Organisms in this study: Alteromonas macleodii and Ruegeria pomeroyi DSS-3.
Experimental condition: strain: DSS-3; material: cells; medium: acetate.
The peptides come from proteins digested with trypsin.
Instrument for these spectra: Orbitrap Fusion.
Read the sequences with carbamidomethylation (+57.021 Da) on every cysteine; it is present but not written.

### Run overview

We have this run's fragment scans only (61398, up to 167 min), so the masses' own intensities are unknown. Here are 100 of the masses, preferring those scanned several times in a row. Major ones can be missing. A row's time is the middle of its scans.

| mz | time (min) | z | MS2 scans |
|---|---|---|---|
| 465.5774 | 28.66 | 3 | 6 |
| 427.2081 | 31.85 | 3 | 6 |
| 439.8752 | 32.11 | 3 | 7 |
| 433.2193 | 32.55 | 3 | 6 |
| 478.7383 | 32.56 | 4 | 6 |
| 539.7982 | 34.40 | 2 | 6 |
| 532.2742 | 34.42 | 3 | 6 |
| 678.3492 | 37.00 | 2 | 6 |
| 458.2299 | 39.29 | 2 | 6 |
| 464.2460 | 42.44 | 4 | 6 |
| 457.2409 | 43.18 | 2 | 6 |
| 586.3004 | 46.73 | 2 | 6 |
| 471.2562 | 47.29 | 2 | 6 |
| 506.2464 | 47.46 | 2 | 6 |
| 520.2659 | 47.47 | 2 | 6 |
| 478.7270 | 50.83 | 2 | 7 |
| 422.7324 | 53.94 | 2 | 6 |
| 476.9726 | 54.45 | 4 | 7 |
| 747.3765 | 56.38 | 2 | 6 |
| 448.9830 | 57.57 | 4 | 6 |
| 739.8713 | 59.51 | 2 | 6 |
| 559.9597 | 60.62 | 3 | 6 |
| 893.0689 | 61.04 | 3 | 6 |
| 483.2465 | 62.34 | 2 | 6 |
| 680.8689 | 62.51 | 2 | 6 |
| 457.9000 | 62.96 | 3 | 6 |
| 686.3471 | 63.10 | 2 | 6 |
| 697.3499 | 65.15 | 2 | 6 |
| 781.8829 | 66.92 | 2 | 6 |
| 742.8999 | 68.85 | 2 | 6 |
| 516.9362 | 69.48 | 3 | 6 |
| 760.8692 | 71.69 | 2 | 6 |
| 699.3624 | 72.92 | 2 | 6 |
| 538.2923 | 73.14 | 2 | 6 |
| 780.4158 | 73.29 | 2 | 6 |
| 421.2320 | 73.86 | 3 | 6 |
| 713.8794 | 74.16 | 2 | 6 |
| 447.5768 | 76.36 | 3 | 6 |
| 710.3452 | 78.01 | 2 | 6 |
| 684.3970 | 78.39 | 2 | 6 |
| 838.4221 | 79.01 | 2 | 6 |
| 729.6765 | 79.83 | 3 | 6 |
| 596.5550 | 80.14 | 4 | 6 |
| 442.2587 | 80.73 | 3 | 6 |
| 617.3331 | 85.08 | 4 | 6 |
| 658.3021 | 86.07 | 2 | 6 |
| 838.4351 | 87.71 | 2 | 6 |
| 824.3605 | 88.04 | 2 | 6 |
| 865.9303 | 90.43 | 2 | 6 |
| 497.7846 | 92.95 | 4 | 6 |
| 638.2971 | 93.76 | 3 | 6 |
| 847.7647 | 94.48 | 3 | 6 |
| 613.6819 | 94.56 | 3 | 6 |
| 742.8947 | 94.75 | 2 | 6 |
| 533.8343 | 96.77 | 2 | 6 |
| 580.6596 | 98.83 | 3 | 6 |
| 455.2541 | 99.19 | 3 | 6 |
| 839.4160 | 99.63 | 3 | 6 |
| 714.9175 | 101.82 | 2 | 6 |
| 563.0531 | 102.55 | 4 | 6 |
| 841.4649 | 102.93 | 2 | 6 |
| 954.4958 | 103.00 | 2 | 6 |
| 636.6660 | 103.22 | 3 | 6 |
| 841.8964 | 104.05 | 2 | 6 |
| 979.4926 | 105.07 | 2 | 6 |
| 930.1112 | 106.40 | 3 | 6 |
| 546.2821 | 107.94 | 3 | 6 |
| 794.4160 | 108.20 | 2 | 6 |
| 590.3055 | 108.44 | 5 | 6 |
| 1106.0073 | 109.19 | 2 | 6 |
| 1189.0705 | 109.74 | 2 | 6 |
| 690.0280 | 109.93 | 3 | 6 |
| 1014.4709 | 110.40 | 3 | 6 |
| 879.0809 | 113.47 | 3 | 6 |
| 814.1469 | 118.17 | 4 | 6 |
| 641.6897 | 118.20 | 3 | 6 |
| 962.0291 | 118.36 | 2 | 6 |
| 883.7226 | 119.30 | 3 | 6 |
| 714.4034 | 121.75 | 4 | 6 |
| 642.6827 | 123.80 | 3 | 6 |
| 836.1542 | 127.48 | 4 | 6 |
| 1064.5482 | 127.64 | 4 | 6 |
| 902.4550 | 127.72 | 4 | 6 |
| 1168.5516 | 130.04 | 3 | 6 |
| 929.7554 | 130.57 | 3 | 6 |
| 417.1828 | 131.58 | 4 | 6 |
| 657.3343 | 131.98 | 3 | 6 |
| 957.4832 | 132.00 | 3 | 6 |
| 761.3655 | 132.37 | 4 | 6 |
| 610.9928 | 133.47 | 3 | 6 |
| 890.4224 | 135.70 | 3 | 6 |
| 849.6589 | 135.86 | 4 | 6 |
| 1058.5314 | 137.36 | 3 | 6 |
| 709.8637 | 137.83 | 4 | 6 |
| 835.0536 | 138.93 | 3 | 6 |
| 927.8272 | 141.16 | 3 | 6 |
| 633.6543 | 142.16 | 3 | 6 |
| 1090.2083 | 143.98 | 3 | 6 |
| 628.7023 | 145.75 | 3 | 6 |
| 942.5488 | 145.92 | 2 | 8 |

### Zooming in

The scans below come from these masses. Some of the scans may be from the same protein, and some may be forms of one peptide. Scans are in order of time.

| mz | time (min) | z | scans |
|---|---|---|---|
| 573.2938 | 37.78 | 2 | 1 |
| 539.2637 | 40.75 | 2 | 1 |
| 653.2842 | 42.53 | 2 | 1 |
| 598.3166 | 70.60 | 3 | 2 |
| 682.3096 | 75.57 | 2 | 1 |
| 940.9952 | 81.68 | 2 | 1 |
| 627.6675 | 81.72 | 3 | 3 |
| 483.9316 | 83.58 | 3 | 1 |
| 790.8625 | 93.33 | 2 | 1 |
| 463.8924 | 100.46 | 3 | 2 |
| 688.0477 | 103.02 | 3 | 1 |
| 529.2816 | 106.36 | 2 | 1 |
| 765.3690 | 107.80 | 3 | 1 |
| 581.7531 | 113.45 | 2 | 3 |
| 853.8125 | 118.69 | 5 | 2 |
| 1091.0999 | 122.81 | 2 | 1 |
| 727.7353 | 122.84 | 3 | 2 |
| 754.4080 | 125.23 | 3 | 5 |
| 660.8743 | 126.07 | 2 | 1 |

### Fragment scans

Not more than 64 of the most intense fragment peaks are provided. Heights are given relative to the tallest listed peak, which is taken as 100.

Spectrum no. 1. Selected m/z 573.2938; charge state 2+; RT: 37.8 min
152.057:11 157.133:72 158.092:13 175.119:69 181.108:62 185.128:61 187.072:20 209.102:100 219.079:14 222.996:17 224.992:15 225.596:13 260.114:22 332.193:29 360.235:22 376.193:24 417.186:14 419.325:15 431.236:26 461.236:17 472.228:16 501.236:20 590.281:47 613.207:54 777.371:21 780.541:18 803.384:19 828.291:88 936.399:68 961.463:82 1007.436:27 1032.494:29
Interpretation: LAGTNVEEGQK
Match probability: 0.99
Not ruled out: none found
From: Succinate--CoA ligase [ADP-forming] subunit beta (sucC, Q5LT46)
Fragment annotation: [(961.46, "y9"), (157.13, "a2"), (185.13, "b2"), (590.28, "y5"), (1032.49, "y10"), (332.19, "y3"), (803.38, "y7"), (461.24, "y4"), (472.23, "y9-18^2+")]

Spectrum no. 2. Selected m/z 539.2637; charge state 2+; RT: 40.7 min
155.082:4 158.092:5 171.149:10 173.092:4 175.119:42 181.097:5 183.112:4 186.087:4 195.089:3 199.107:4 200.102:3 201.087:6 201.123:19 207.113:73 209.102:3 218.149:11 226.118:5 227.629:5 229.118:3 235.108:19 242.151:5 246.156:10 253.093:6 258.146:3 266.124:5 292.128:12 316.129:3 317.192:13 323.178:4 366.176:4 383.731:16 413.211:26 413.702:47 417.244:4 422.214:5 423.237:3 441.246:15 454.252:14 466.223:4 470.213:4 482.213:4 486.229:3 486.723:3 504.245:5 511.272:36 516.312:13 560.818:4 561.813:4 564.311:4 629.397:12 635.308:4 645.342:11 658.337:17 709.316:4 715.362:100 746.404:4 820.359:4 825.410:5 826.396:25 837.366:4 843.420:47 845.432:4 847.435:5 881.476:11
Interpretation: AYQGFGHAAR
Match probability: 0.99
Not ruled out: none found
From: Threonine synthase (thrC, Q5LNY2)
Fragment annotation: [(715.36, "y7"), (207.11, "a2"), (413.70, "y8-17^2+"), (843.42, "y8"), (175.12, "y1"), (511.27, "y5"), (826.40, "y8-17"), (235.11, "b2"), (658.34, "y6"), (454.25, "y4"), (317.19, "y3"), (292.13, "internal-YQ"), (246.16, "y2"), (158.09, "y1-17"), (266.12, "internal-GHA"), (422.21, "y8^2+"), (186.09, "internal-QG"), (209.10, "internal-HA"), (195.09, "internal-GH")]

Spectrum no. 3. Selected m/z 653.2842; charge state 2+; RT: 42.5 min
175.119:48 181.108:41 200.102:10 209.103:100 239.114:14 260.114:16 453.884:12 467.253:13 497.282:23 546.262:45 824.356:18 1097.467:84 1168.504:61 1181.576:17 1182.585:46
Interpretation: HACIYDNAADR
Match probability: 0.99
Not ruled out: none found
From: Bacterial luciferase family protein (SPO2707, Q5LPY9)
Fragment annotation: [(209.10, "b2"), (1097.47, "y9"), (1168.50, "y10"), (175.12, "y1"), (546.26, "y5"), (181.11, "a2"), (824.36, "y7")]

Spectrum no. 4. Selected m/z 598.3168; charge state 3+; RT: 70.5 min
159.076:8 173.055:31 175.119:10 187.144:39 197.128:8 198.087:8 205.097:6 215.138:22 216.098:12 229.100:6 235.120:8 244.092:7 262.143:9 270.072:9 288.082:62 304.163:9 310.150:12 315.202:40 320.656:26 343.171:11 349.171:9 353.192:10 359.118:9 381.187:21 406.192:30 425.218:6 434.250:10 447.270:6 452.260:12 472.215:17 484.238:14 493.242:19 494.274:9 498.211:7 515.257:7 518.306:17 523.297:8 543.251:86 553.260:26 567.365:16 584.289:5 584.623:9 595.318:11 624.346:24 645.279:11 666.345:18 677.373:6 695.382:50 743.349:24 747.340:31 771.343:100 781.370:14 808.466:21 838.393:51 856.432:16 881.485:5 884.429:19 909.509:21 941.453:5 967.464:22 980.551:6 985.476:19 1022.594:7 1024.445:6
Interpretation: RADEAPMITLATAHPAK
Match probability: 0.99
Not ruled out: none found
From: Threonine synthase (thrC, Q5LNY2)
Fragment annotation: [(771.34, "b7"), (543.25, "b5"), (695.38, "y7"), (315.20, "y3"), (187.14, "internal-IT-28"), (320.66, "b6^2+"), (624.35, "y6"), (743.35, "a7"), (215.14, "internal-IT"), (967.46, "b9-18"), (808.47, "y8"), (909.51, "y9"), (381.19, "internal-ATAH"), (493.24, "b9^2+"), (985.48, "b9"), (884.43, "b8"), (472.22, "b4"), (856.43, "a8"), (484.24, "b9-18^2+"), (310.15, "internal-TAH"), (452.26, "y4"), (343.17, "b3"), (434.25, "y4-18"), (304.16, "y6-17^2+"), (523.30, "y5"), (197.13, "internal-IT-18"), (235.12, "internal-HP"), (1022.59, "y10"), (515.26, "a5"), (677.37, "y7-18"), (229.10, "internal-PM")]
Another precursor seems to contribute: DGDAGDLFGSDK/2 at m/z 598.76, with b2 173.06, b3 288.08, y3 349.17, b4 359.12, y4 406.19, y5 553.26, y6 666.35, y7 781.37, y8 838.39

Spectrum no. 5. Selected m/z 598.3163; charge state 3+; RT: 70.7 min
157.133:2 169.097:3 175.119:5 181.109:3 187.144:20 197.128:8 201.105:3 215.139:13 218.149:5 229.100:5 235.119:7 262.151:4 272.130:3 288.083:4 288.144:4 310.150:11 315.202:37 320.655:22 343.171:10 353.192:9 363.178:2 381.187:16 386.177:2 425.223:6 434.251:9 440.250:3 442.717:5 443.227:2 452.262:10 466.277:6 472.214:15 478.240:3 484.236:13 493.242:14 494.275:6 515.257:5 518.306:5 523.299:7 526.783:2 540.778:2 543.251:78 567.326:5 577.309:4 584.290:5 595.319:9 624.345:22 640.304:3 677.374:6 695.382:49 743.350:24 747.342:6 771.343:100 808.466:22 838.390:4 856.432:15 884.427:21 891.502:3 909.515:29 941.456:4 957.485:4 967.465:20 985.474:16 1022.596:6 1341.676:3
Same precursor as scan 4 and at about the same time. Shared peaks include that scan's y3, y4, y5, y6, y7, y8, y9 and y10.
Interpretation: RADEAPMITLATAHPAK
Match probability: 0.99
Not ruled out: none found
From: Threonine synthase (thrC, Q5LNY2)
Fragment annotation: [(771.34, "b7"), (543.25, "b5"), (695.38, "y7"), (315.20, "y3"), (909.52, "y9"), (743.35, "a7"), (320.66, "b6^2+"), (624.35, "y6"), (808.47, "y8"), (884.43, "b8"), (187.14, "internal-IT-28"), (967.47, "b9-18"), (985.47, "b9"), (381.19, "internal-ATAH"), (856.43, "a8"), (472.21, "b4"), (493.24, "b9^2+"), (484.24, "b9-18^2+"), (215.14, "internal-IT"), (310.15, "internal-TAH"), (452.26, "y4"), (343.17, "b3"), (434.25, "y4-18"), (197.13, "internal-IT-18"), (523.30, "y5"), (235.12, "internal-HP"), (677.37, "y7-18"), (1022.60, "y10"), (218.15, "y2"), (515.26, "a5"), (442.72, "b8^2+"), (229.10, "internal-PM"), (262.15, "y5^2+"), (957.49, "a9"), (640.30, "b6"), (201.11, "internal-PM-28"), (891.50, "y9-18"), (272.13, "b5^2+"), (169.10, "internal-AP"), (1341.68, "b13"), (540.78, "b10-18^2+"), (386.18, "b7^2+")]

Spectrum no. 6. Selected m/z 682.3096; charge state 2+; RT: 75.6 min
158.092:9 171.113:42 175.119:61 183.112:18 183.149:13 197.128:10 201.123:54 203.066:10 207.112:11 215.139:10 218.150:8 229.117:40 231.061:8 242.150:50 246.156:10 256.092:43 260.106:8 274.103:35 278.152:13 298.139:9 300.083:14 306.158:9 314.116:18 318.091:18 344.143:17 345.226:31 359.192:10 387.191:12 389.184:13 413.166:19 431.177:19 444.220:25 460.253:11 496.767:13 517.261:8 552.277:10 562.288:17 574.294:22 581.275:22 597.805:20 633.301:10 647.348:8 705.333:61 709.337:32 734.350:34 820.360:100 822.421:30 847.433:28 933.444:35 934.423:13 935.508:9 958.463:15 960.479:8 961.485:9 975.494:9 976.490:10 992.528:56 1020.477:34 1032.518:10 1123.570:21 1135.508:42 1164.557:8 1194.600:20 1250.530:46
Interpretation: IDDSLDMNDVAR
Match probability: 0.99
Not ruled out: none found
From: Bacterial luciferase family protein (SPO2707, Q5LPY9)
Fragment annotation: [(820.36, "y7"), (705.33, "y6"), (175.12, "y1"), (201.12, "a2"), (1250.53, "y11"), (1135.51, "y10"), (171.11, "internal-VA"), (229.12, "b2"), (933.44, "y8"), (1020.48, "y9"), (345.23, "y3"), (574.29, "y5"), (413.17, "b4-18"), (431.18, "b4"), (318.09, "internal-DDS"), (344.14, "b3"), (300.08, "internal-DDS-18"), (460.25, "y4"), (246.16, "y2"), (203.07, "internal-DS"), (158.09, "y1-17"), (231.06, "internal-DD")]

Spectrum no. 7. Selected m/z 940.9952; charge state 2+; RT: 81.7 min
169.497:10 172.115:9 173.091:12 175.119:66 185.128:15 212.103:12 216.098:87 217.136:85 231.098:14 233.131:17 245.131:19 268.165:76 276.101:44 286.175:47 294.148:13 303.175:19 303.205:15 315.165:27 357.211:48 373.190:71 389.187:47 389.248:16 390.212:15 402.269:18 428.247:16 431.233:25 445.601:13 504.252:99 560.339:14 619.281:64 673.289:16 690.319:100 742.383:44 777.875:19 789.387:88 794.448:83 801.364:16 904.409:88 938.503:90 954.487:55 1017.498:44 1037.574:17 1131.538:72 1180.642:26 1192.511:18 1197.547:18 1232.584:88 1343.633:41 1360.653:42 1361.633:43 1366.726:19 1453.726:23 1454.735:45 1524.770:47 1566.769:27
Interpretation: ATLAASGELLCPHSAVGVK
Match probability: 0.99
Not ruled out: none found
From: Threonine synthase (thrC, Q5LNY2)
Fragment annotation: [(216.10, "internal-ASG"), (794.45, "y8"), (268.17, "b3-18"), (954.49, "y9"), (357.21, "b4"), (286.18, "b3"), (1524.77, "y15"), (315.17, "internal-SAVG"), (1180.64, "y11"), (1453.73, "y14"), (1366.73, "y13"), (402.27, "y4"), (428.25, "b5"), (303.21, "y3"), (560.34, "y6"), (173.09, "b2")]
Another precursor seems to contribute: MIQM(+15.99)QTNLDVADNSGAR/2 at m/z 940.43, with y1 175.12, b2 245.13, y3 303.18, b3 373.19, y5 504.25, y6 619.28, y8 789.39, y9 904.41, y11 1131.54, y12 1232.58

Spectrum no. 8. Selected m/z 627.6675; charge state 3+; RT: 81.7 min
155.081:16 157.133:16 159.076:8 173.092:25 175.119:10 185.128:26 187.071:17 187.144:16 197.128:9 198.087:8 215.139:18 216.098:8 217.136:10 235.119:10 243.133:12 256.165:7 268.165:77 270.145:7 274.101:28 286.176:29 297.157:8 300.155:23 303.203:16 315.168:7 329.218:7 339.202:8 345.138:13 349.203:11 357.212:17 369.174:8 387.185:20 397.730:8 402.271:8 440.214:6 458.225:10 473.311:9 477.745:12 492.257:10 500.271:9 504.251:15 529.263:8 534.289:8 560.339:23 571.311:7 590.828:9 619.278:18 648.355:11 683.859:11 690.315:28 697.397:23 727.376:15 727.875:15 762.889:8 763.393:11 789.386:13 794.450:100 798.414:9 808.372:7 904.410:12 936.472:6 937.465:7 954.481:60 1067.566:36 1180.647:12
Same neutral mass as scan 7, at another charge and at about the same time. Shared peaks include scan 7's b3, b4, y3, y4, y6, y8, y9 and y11.
Interpretation: ATLAASGELLCPHSAVGVK
Match probability: 0.99
Not ruled out: none found
From: Threonine synthase (thrC, Q5LNY2)
Fragment annotation: [(794.45, "y8"), (268.17, "b3-18"), (954.48, "y9"), (1067.57, "y10"), (286.18, "b3"), (274.10, "internal-SGE"), (185.13, "internal-LA"), (173.09, "b2"), (697.40, "y7"), (560.34, "y6"), (300.16, "internal-GEL"), (387.19, "internal-SGEL"), (215.14, "internal-TL"), (187.07, "internal-GE"), (357.21, "b4"), (155.08, "b2-18"), (157.13, "internal-LA-28"), (303.20, "y3"), (187.14, "internal-TL-28"), (727.88, "y14^2+ 13C"), (727.38, "y14^2+"), (345.14, "internal-ASGE"), (1180.65, "y11"), (477.75, "y9^2+"), (243.13, "internal-EL"), (683.86, "y13^2+"), (763.39, "y15^2+ 13C"), (349.20, "y7^2+"), (235.12, "internal-PH"), (492.26, "internal-PHSAV"), (798.41, "y16^2+"), (473.31, "y5"), (590.83, "y11^2+"), (197.13, "internal-TL-18"), (339.20, "b4-18"), (402.27, "y4"), (159.08, "internal-AS"), (397.73, "y8^2+"), (198.09, "internal-ASG-18"), (216.10, "internal-ASG"), (762.89, "y15^2+"), (534.29, "y10^2+"), (329.22, "a4"), (315.17, "internal-SAVG"), (256.17, "internal-LAA"), (936.47, "y9-18")]

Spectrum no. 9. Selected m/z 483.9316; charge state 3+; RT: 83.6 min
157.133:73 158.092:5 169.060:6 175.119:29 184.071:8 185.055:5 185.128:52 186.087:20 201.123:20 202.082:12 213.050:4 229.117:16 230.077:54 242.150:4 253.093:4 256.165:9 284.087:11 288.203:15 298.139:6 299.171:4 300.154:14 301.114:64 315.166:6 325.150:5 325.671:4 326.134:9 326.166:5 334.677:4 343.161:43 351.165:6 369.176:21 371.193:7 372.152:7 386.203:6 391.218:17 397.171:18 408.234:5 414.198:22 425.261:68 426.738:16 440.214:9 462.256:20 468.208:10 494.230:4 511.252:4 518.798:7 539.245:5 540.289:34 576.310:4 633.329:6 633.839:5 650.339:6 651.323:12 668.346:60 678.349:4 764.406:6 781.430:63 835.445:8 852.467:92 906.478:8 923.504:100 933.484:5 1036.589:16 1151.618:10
Interpretation: IANDLAALQDHIR
Match probability: 0.99
Not ruled out: none found
From: Threonine synthase (thrC, Q5LNY2)
Fragment annotation: [(923.50, "y8"), (852.47, "y7"), (157.13, "a2"), (425.26, "y3"), (301.11, "internal-AND"), (781.43, "y6"), (668.35, "y5"), (230.08, "internal-ND"), (185.13, "b2"), (343.16, "internal-NDL"), (540.29, "y4"), (175.12, "y1"), (414.20, "b4"), (201.12, "internal-DL-28"), (186.09, "internal-AN"), (462.26, "y8^2+"), (397.17, "b4-17"), (391.22, "y6^2+"), (426.74, "y7^2+"), (229.12, "internal-DL"), (1036.59, "y9"), (288.20, "y2"), (300.15, "internal-DLA"), (651.32, "y5-17"), (202.08, "internal-ND-28"), (1151.62, "y10"), (256.17, "internal-LAA"), (906.48, "y8-17"), (835.45, "y7-17"), (371.19, "internal-DLAA"), (518.80, "y9^2+"), (650.34, "y5-18"), (386.20, "a4"), (764.41, "y6-17"), (633.33, "y11^2+"), (326.17, "y5-17^2+"), (408.23, "y3-17"), (158.09, "y1-17"), (253.09, "internal-DH"), (334.68, "y5^2+"), (299.17, "b3"), (576.31, "y10^2+"), (242.15, "internal-LQ"), (325.67, "y5-18^2+")]

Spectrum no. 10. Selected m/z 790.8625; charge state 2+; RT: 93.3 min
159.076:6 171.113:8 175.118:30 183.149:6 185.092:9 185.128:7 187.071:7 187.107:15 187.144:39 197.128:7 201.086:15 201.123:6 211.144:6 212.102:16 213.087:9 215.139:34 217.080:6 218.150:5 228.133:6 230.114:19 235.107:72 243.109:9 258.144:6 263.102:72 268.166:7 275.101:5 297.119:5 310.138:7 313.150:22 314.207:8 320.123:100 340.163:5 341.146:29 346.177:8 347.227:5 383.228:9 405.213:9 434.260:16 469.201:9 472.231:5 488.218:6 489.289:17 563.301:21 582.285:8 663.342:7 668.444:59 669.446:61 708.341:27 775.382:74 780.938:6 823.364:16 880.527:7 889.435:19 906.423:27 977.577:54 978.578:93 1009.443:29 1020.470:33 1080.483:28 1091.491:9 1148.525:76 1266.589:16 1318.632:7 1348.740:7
Interpretation: DFGIGANMPDESSLK
Match probability: 0.99
Not ruled out: none found
From: Cytochrome, putative (SPO2277, Q5LR54)
Fragment annotation: [(320.12, "b3"), (1148.53, "y11"), (775.38, "y7"), (263.10, "b2"), (235.11, "a2"), (1020.47, "y9"), (906.42, "y8"), (563.30, "y5"), (434.26, "y4"), (243.11, "internal-GAN"), (1091.49, "y10"), (1318.63, "y13"), (228.13, "internal-GIG"), (347.23, "y3")]

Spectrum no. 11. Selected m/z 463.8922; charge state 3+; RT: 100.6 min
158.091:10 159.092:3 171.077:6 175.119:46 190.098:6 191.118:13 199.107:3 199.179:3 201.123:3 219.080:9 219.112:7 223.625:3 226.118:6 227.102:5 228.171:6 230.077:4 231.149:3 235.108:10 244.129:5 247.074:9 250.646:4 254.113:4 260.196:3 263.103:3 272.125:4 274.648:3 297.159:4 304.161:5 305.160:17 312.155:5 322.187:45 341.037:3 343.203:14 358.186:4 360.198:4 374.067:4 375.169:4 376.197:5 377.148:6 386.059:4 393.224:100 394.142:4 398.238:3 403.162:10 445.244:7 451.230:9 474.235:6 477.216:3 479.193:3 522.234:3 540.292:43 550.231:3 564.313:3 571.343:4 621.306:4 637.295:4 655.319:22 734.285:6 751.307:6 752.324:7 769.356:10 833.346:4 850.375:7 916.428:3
Interpretation: VKDMFNDFAFR
Match probability: 0.99
Not ruled out: none found
From: Threonine synthase (thrC, Q5LNY2)
Fragment annotation: [(393.22, "y3"), (175.12, "y1"), (322.19, "y2"), (540.29, "y4"), (655.32, "y5"), (305.16, "y2-17"), (191.12, "internal-FA-28"), (158.09, "y1-17"), (235.11, "internal-DF-28"), (769.36, "y6"), (247.07, "internal-DM"), (219.08, "internal-DM-28"), (219.11, "internal-FA"), (850.38, "b7"), (377.15, "internal-FND"), (228.17, "b2"), (474.24, "b4"), (376.20, "y3-17"), (244.13, "internal-KD"), (230.08, "internal-ND"), (833.35, "b7-17"), (375.17, "internal-KDM"), (394.14, "internal-DMF"), (621.31, "b5"), (263.10, "internal-DF"), (916.43, "y7"), (522.23, "internal-KDMF")]

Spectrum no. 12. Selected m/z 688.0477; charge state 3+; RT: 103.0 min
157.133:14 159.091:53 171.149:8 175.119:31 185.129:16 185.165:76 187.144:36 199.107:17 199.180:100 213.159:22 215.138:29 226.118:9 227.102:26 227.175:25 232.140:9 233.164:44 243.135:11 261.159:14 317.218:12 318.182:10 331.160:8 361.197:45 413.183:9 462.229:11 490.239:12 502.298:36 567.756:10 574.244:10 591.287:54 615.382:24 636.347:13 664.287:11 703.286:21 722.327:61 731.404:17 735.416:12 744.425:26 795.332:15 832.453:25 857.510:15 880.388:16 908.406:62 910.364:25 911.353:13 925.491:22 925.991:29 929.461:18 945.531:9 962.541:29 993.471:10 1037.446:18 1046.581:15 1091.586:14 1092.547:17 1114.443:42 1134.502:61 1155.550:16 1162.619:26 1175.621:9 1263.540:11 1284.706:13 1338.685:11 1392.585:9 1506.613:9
Interpretation: VISVQNHGAADLLEIGGAGLK
Match probability: 0.90
Not ruled out: none found
From: Ribosome maturation factor RimM (rimM, Q5LNF0)
Fragment annotation: [(185.17, "a2"), (502.30, "y6"), (925.99, "y19^2+ 13C"), (744.43, "y8"), (615.38, "y7"), (213.16, "b2"), (925.49, "y19^2+"), (1092.55, "b11"), (857.51, "y9"), (1284.71, "y14"), (317.22, "y3")]
Another precursor seems to contribute: LISDKNEEPEWMTEWR/3 at m/z 688.32, with y1 175.12, b2 227.18, y2 361.20, y3 490.24, y4 591.29, y5 722.33, y6 908.41, b8 929.46, y7 1037.45, y8 1134.50, b10 1155.55, y9 1263.54, y10 1392.59

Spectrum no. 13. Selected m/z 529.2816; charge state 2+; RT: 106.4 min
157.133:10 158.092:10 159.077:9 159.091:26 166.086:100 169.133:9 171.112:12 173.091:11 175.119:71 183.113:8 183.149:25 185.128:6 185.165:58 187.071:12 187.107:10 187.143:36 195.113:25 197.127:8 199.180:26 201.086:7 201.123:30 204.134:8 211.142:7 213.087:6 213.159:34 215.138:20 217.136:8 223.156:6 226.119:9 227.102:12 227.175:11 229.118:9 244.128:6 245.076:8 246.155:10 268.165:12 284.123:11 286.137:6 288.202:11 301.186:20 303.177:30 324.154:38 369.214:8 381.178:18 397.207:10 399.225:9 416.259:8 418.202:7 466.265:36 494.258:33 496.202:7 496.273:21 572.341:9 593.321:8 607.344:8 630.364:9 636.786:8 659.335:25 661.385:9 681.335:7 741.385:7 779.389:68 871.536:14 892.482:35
Interpretation: IVADPPEGLF
Match probability: 0.99
Not ruled out: none found
From: Ribosome maturation factor RimM (rimM, Q5LNF0)
Fragment annotation: [(166.09, "y1"), (779.39, "b8"), (185.17, "a2"), (324.15, "internal-PPE"), (892.48, "b9"), (213.16, "b2"), (494.26, "internal-PPEGL"), (659.34, "y6"), (496.27, "b5"), (381.18, "internal-ADPP"), (284.12, "internal-ADP"), (397.21, "internal-PEGL"), (399.23, "b4"), (593.32, "b6"), (286.14, "internal-VAD")]

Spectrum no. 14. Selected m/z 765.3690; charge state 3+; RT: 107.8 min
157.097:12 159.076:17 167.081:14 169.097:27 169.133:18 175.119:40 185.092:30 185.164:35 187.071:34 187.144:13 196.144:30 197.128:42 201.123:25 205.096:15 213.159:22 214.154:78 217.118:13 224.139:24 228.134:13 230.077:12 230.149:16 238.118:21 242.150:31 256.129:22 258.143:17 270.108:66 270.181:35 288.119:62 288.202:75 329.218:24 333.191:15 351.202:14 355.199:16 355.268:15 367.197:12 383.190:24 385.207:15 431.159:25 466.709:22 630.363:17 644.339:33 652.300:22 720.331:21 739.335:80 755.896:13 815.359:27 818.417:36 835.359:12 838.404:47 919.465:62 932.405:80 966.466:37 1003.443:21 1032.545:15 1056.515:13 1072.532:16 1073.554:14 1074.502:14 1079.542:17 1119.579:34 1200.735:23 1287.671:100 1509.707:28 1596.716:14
Interpretation: GETIPSISPSMDIQVSSNFER
Match probability: 0.99
Not ruled out: none found
From: Threonine synthase (thrC, Q5LNY2)
Fragment annotation: [(739.34, "y6"), (270.11, "b3-18"), (288.12, "b3"), (838.40, "y7"), (175.12, "y1"), (966.47, "y8"), (187.07, "b2"), (1509.71, "y13"), (431.16, "internal-PSMD"), (383.19, "b4-18"), (652.30, "y5"), (159.08, "a2"), (1079.54, "y9"), (385.21, "internal-PSIS"), (1596.72, "y14")]
Another precursor seems to contribute: QLPASITGMGLGDLR/2 at m/z 764.91, with b2 242.15, y2 288.20, y8 818.42, y9 919.47, y10 1032.55, y11 1119.58, y13 1287.67

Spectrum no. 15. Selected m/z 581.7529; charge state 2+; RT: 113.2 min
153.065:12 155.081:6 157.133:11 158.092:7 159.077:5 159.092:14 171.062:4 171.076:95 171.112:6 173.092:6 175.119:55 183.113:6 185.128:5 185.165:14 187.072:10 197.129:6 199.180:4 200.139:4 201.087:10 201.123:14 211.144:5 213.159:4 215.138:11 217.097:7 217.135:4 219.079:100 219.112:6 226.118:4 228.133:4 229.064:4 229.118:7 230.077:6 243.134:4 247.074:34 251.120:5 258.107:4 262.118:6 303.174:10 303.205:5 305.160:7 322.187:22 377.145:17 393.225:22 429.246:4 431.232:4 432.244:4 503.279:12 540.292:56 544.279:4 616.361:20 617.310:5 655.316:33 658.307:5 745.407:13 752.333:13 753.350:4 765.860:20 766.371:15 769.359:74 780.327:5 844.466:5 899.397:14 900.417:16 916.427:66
Relative to scan 11, this peptide measures about 227.16 Da lighter. Shared peaks include scan 11's y1, y2, y3, y4, y5, y6 and y7. Moved by the same mass: that scan's b4 to 247.07 (b2 here).
Interpretation: DMFNDFAFR
Match probability: 0.99
Not ruled out: none found
From: Threonine synthase (thrC, Q5LNY2)
Fragment annotation: [(219.08, "a2"), (769.36, "y6"), (916.43, "y7"), (540.29, "y4"), (175.12, "y1"), (247.07, "b2"), (655.32, "y5"), (393.23, "y3"), (322.19, "y2"), (377.15, "internal-FND"), (899.40, "y7-17"), (752.33, "y6-17"), (158.09, "y1-17"), (305.16, "y2-17"), (230.08, "internal-ND"), (262.12, "internal-FN"), (219.11, "internal-FA"), (229.06, "b2-18")]

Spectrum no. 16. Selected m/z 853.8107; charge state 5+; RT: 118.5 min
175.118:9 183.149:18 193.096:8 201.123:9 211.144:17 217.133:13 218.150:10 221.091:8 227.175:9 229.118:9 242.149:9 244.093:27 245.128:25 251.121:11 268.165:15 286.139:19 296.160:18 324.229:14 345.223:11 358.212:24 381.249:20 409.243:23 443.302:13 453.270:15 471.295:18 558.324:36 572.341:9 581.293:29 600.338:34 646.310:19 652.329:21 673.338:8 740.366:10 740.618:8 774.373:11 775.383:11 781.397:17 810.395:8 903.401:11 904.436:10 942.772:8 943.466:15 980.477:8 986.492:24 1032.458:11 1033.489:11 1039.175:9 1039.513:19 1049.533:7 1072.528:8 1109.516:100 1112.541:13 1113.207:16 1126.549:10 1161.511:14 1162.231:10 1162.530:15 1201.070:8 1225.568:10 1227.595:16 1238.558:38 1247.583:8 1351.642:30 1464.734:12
Interpretation: unidentified

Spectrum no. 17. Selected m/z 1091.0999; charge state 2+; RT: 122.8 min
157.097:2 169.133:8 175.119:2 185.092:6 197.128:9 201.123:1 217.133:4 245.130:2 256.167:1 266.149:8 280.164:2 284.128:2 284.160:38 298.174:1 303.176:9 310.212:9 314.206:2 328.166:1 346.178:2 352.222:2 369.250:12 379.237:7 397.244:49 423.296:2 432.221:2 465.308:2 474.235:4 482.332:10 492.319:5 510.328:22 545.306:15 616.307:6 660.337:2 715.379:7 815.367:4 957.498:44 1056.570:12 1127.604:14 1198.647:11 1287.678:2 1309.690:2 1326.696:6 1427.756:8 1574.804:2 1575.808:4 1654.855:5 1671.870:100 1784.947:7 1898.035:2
Interpretation: SPVLLPFTQAAVPTVDLEQR
Match probability: 0.99
Not ruled out: none found
From: Ribosome maturation factor RimM (rimM, Q5LNF0)
Fragment annotation: [(1671.87, "y15"), (397.24, "b4"), (957.50, "y8"), (284.16, "b3"), (510.33, "b5"), (545.31, "y4"), (1127.60, "y10"), (1056.57, "y9"), (369.25, "a4"), (1198.65, "y11"), (482.33, "a5"), (197.13, "internal-PV"), (303.18, "y2"), (310.21, "internal-PVL"), (266.15, "b3-18"), (1427.76, "y13"), (169.13, "internal-PV-28"), (379.24, "b4-18"), (1784.95, "y16"), (1326.70, "y12"), (616.31, "internal-PFTQAA"), (185.09, "b2"), (1654.86, "y15-17"), (492.32, "b5-18"), (217.13, "internal-PF-28"), (474.24, "internal-PFTQ"), (1575.81, "y14 13C"), (346.18, "internal-PFT"), (423.30, "internal-PVLL"), (1574.80, "y14"), (175.12, "y1"), (660.34, "y5"), (1898.04, "y17"), (1309.69, "y12-17"), (280.16, "internal-VPT-18"), (245.13, "internal-PF"), (432.22, "y3"), (157.10, "a2"), (201.12, "internal-TV"), (328.17, "internal-PFT-18"), (298.17, "internal-VPT"), (256.17, "a3")]

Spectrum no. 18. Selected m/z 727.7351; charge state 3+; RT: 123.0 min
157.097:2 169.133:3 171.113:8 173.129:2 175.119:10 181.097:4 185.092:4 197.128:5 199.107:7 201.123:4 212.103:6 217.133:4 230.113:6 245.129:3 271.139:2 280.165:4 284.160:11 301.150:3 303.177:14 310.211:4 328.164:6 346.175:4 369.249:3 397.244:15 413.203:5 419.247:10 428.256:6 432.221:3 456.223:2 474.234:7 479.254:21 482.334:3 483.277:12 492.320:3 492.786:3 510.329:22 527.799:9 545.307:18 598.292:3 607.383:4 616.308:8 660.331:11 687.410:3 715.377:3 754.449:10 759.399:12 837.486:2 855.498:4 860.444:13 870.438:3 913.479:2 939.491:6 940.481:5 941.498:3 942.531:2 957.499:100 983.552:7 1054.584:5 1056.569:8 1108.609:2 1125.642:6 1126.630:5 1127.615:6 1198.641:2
The same neutral mass as scan 17, at another charge and at about the same time. Recurring here: scan 17's y2, y3, y4, y5, y8, y9, y10 and y11.
Interpretation: SPVLLPFTQAAVPTVDLEQR
Match probability: 0.99
Not ruled out: none found
From: Ribosome maturation factor RimM (rimM, Q5LNF0)
Fragment annotation: [(957.50, "y8"), (510.33, "b5"), (479.25, "y8^2+"), (545.31, "y4"), (397.24, "b4"), (303.18, "y2"), (860.44, "y7"), (759.40, "y6"), (284.16, "b3"), (660.33, "y5"), (754.45, "b7"), (175.12, "y1"), (171.11, "internal-AV"), (616.31, "internal-PFTQAA"), (1056.57, "y9"), (199.11, "internal-PT"), (983.55, "b9"), (474.23, "internal-PFTQ"), (230.11, "internal-TQ"), (328.16, "internal-PFT-18"), (939.49, "y8-18"), (1127.62, "y10"), (212.10, "internal-TQ-18"), (940.48, "y8-17"), (197.13, "internal-PV"), (413.20, "internal-PTVD"), (1054.58, "b10"), (185.09, "b2"), (855.50, "b8"), (310.21, "internal-PVL"), (607.38, "b6"), (181.10, "internal-PT-18"), (201.12, "internal-TV"), (217.13, "internal-PF-28"), (346.18, "internal-PFT"), (245.13, "internal-PF"), (169.13, "internal-PV-28"), (432.22, "y3"), (301.15, "internal-TQA"), (482.33, "a5"), (369.25, "a4"), (492.32, "b5-18"), (837.49, "b8-18"), (271.14, "internal-QAA"), (1108.61, "b11-17"), (1198.64, "y11"), (157.10, "a2"), (173.13, "internal-TV-28")]

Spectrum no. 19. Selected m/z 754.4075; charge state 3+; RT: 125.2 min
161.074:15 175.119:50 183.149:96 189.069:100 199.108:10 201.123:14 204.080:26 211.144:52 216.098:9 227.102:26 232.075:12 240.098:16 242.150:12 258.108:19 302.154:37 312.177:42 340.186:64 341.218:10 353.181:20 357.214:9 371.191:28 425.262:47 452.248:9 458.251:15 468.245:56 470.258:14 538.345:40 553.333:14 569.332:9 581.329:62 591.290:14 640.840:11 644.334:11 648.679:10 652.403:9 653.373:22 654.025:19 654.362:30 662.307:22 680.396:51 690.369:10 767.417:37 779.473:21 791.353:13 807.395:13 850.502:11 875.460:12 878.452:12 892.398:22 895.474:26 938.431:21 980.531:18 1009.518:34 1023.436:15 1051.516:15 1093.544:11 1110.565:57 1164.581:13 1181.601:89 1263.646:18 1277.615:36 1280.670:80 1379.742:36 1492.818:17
Interpretation: MGLPIEQLVVATNQNDILHR
Match probability: 0.99
Not ruled out: none found
From: Threonine synthase (thrC, Q5LNY2)
Fragment annotation: [(189.07, "b2"), (183.15, "internal-LP-28"), (1181.60, "y10"), (1280.67, "y11"), (340.19, "internal-PIE"), (581.33, "internal-PIEQL"), (1110.57, "y9"), (468.25, "internal-PIEQ"), (211.14, "internal-LP"), (680.40, "internal-PIEQLV"), (175.12, "y1"), (425.26, "y3"), (312.18, "y2"), (538.35, "y4"), (767.42, "y6"), (302.15, "b3"), (1379.74, "y12"), (1009.52, "y8"), (654.36, "y17^3+ 13C"), (371.19, "internal-IEQ"), (895.47, "y7"), (653.37, "y5"), (353.18, "internal-IEQ-18"), (258.11, "internal-EQ"), (654.03, "y17^3+"), (980.53, "y17^2+"), (1263.65, "y11-17"), (1492.82, "y13"), (240.10, "internal-EQ-18"), (161.07, "a2"), (470.26, "internal-EQLV"), (1164.58, "y10-17"), (875.46, "y15^2+"), (242.15, "internal-QL"), (878.45, "y7-17"), (1093.54, "y9-17"), (640.84, "y11^2+"), (690.37, "y12^2+"), (341.22, "internal-QLV"), (216.10, "internal-TN")]
Another precursor seems to contribute: LASQLTGLDIDIMTEAEESAR/3 at m/z 755.04, with y6 662.31, y7 791.35, y8 892.40, y9 1023.44

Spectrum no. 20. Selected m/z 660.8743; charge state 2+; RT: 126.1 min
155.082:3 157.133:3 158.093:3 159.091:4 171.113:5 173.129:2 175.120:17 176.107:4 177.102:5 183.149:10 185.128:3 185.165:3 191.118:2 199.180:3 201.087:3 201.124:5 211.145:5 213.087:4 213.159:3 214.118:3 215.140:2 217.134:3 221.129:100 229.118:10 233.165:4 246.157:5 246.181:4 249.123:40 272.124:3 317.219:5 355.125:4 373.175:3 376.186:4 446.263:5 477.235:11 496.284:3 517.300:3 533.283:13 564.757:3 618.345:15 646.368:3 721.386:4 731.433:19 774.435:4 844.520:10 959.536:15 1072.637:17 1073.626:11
Interpretation: TFLDILTAEAVK
Match probability: 0.99
Not ruled out: none found
From: Transcriptional regulator, LysR family (SPOA0230, Q5LKZ9)
Fragment annotation: [(221.13, "a2"), (249.12, "b2"), (731.43, "y7"), (1072.64, "y10"), (959.54, "y9"), (618.35, "y6"), (477.24, "b4"), (844.52, "y8"), (229.12, "internal-LD"), (201.12, "internal-LD-28"), (317.22, "y3"), (171.11, "internal-AV"), (446.26, "y4"), (246.18, "y2"), (376.19, "internal-FLD"), (517.30, "y5"), (373.18, "internal-TAEA"), (201.09, "internal-AE"), (272.12, "internal-AEA"), (215.14, "internal-LT")]

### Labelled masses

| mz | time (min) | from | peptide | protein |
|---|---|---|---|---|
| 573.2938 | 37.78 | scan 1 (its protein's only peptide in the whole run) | LAGTNVEEGQK | sucC (rests on one peptide) |
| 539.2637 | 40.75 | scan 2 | AYQGFGHAAR | thrC |
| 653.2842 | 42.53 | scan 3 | HACIYDNAADR | Bacterial luciferase family protein (Q5LPY9) |
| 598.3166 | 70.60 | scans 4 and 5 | RADEAPMITLATAHPAK | thrC |
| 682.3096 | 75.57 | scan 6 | IDDSLDMNDVAR | Bacterial luciferase family protein (Q5LPY9) |
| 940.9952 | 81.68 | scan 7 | ATLAASGELLCPHSAVGVK | thrC |
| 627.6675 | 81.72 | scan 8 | ATLAASGELLCPHSAVGVK | thrC |
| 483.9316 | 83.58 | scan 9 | IANDLAALQDHIR | thrC |
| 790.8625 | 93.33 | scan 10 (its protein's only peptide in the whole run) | DFGIGANMPDESSLK | Cytochrome, putative (Q5LR54) (rests on one peptide) |
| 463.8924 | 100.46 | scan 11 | VKDMFNDFAFR | thrC |
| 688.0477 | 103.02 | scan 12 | VISVQNHGAADLLEIGGAGLK | rimM |
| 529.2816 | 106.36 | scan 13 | IVADPPEGLF | rimM |
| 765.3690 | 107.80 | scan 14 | GETIPSISPSMDIQVSSNFER | thrC |
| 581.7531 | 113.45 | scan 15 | DMFNDFAFR | thrC |
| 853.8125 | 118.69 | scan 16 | no label | - |
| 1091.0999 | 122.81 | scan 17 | SPVLLPFTQAAVPTVDLEQR | rimM |
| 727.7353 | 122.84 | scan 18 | SPVLLPFTQAAVPTVDLEQR | rimM |
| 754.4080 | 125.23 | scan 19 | MGLPIEQLVVATNQNDILHR | thrC |
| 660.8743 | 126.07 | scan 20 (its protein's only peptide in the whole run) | TFLDILTAEAVK | Transcriptional regulator, LysR family (Q5LKZ9) (rests on one peptide) |

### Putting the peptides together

- Scans 2, 4, 5, 7, 8, 9, 11, 14, 15 and 19: 8 peptides of Threonine synthase (thrC, Q5LNY2). These scans cover residues 79-88, 201-211, 269-288, 298-318, 373-391, 398-414 and 446-458 of its 463 residues.
- Scans 3 and 6: 2 peptides of Bacterial luciferase family protein (SPO2707, Q5LPY9). These scans cover residues 12-23 and 230-240 of its 344 residues.
- Scans 12, 13, 17 and 18: 3 peptides of Ribosome maturation factor RimM (rimM, Q5LNF0). These scans cover residues 116-156 and 158-167 of its 167 residues.